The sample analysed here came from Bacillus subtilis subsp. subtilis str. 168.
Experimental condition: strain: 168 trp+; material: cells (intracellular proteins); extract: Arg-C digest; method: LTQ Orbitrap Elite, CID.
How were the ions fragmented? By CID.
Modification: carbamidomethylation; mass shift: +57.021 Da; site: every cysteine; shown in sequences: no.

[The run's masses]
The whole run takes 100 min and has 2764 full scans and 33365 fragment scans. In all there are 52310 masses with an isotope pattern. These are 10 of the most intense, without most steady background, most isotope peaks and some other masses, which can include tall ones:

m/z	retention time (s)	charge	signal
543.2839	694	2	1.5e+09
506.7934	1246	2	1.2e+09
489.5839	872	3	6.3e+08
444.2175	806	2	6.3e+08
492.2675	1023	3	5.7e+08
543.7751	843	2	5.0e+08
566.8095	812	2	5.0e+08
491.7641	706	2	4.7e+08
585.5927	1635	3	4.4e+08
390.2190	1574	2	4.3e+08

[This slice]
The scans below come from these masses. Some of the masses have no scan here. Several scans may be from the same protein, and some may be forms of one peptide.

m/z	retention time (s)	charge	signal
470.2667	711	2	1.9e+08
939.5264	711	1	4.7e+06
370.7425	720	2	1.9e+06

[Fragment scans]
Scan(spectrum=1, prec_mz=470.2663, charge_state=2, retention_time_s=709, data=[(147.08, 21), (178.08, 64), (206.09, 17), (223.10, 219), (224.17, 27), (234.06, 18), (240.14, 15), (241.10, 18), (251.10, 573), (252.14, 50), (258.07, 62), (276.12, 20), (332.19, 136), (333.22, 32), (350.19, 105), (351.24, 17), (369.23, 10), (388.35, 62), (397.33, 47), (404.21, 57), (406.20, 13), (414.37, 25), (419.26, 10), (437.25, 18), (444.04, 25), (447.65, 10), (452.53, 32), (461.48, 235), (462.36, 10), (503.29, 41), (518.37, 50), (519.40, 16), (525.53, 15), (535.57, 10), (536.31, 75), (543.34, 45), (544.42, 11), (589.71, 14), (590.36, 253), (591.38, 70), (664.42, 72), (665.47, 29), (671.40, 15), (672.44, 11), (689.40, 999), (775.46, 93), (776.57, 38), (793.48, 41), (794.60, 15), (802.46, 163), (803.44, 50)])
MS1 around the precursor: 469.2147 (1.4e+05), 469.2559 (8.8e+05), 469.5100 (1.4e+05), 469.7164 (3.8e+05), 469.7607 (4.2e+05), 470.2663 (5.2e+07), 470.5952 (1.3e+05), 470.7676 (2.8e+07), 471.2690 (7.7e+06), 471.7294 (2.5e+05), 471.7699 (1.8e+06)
Putative IDs:
- HLVSVKEQ | 99%
Source protein: Large ribosomal subunit protein uL30 (rpmD, P19947)
Fragment assignments: 147.08 is y1; 276.12 is y2; 404.21 is y3; 503.29 is y4; 252.14 is y4^2; 689.40 is y6; 802.46 is y7; 437.25 is b4; 536.31 is b5; 664.42 is b6; 793.48 is b7; 419.26 is b4-18; 775.46 is b7-18

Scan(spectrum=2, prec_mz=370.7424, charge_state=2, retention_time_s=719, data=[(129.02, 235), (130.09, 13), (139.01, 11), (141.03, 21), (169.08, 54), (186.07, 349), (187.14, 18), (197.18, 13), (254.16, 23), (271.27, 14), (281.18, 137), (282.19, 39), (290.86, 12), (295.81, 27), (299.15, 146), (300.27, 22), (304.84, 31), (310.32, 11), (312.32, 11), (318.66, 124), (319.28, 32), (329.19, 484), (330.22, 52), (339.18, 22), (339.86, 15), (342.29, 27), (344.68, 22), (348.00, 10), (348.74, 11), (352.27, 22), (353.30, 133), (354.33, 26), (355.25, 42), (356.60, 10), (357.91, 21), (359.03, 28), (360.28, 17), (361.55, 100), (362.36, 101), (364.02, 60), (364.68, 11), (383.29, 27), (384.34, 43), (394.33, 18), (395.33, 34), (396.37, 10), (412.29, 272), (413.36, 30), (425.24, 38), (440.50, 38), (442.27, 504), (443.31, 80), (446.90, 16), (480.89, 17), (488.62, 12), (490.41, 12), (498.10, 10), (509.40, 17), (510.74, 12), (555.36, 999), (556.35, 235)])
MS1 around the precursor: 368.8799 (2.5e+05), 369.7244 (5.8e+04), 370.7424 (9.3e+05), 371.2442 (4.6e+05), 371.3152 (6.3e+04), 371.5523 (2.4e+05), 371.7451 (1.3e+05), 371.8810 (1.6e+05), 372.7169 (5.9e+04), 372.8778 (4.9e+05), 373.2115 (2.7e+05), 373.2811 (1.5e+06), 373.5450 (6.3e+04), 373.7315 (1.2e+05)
Putative IDs:
- GKLLPGR | 95%
Source protein: Large ribosomal subunit protein uL3 (rplC, P42920)
Fragment assignments: 329.19 is y3; 442.27 is y4; 555.36 is y5; 412.29 is b4; 425.24 is y4-17; 282.19 is b3-17

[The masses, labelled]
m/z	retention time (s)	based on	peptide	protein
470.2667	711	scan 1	HLVSVKEQ	rpmD
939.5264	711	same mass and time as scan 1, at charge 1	HLVSVKEQ	rpmD
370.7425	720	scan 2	GKLLPGR	rplC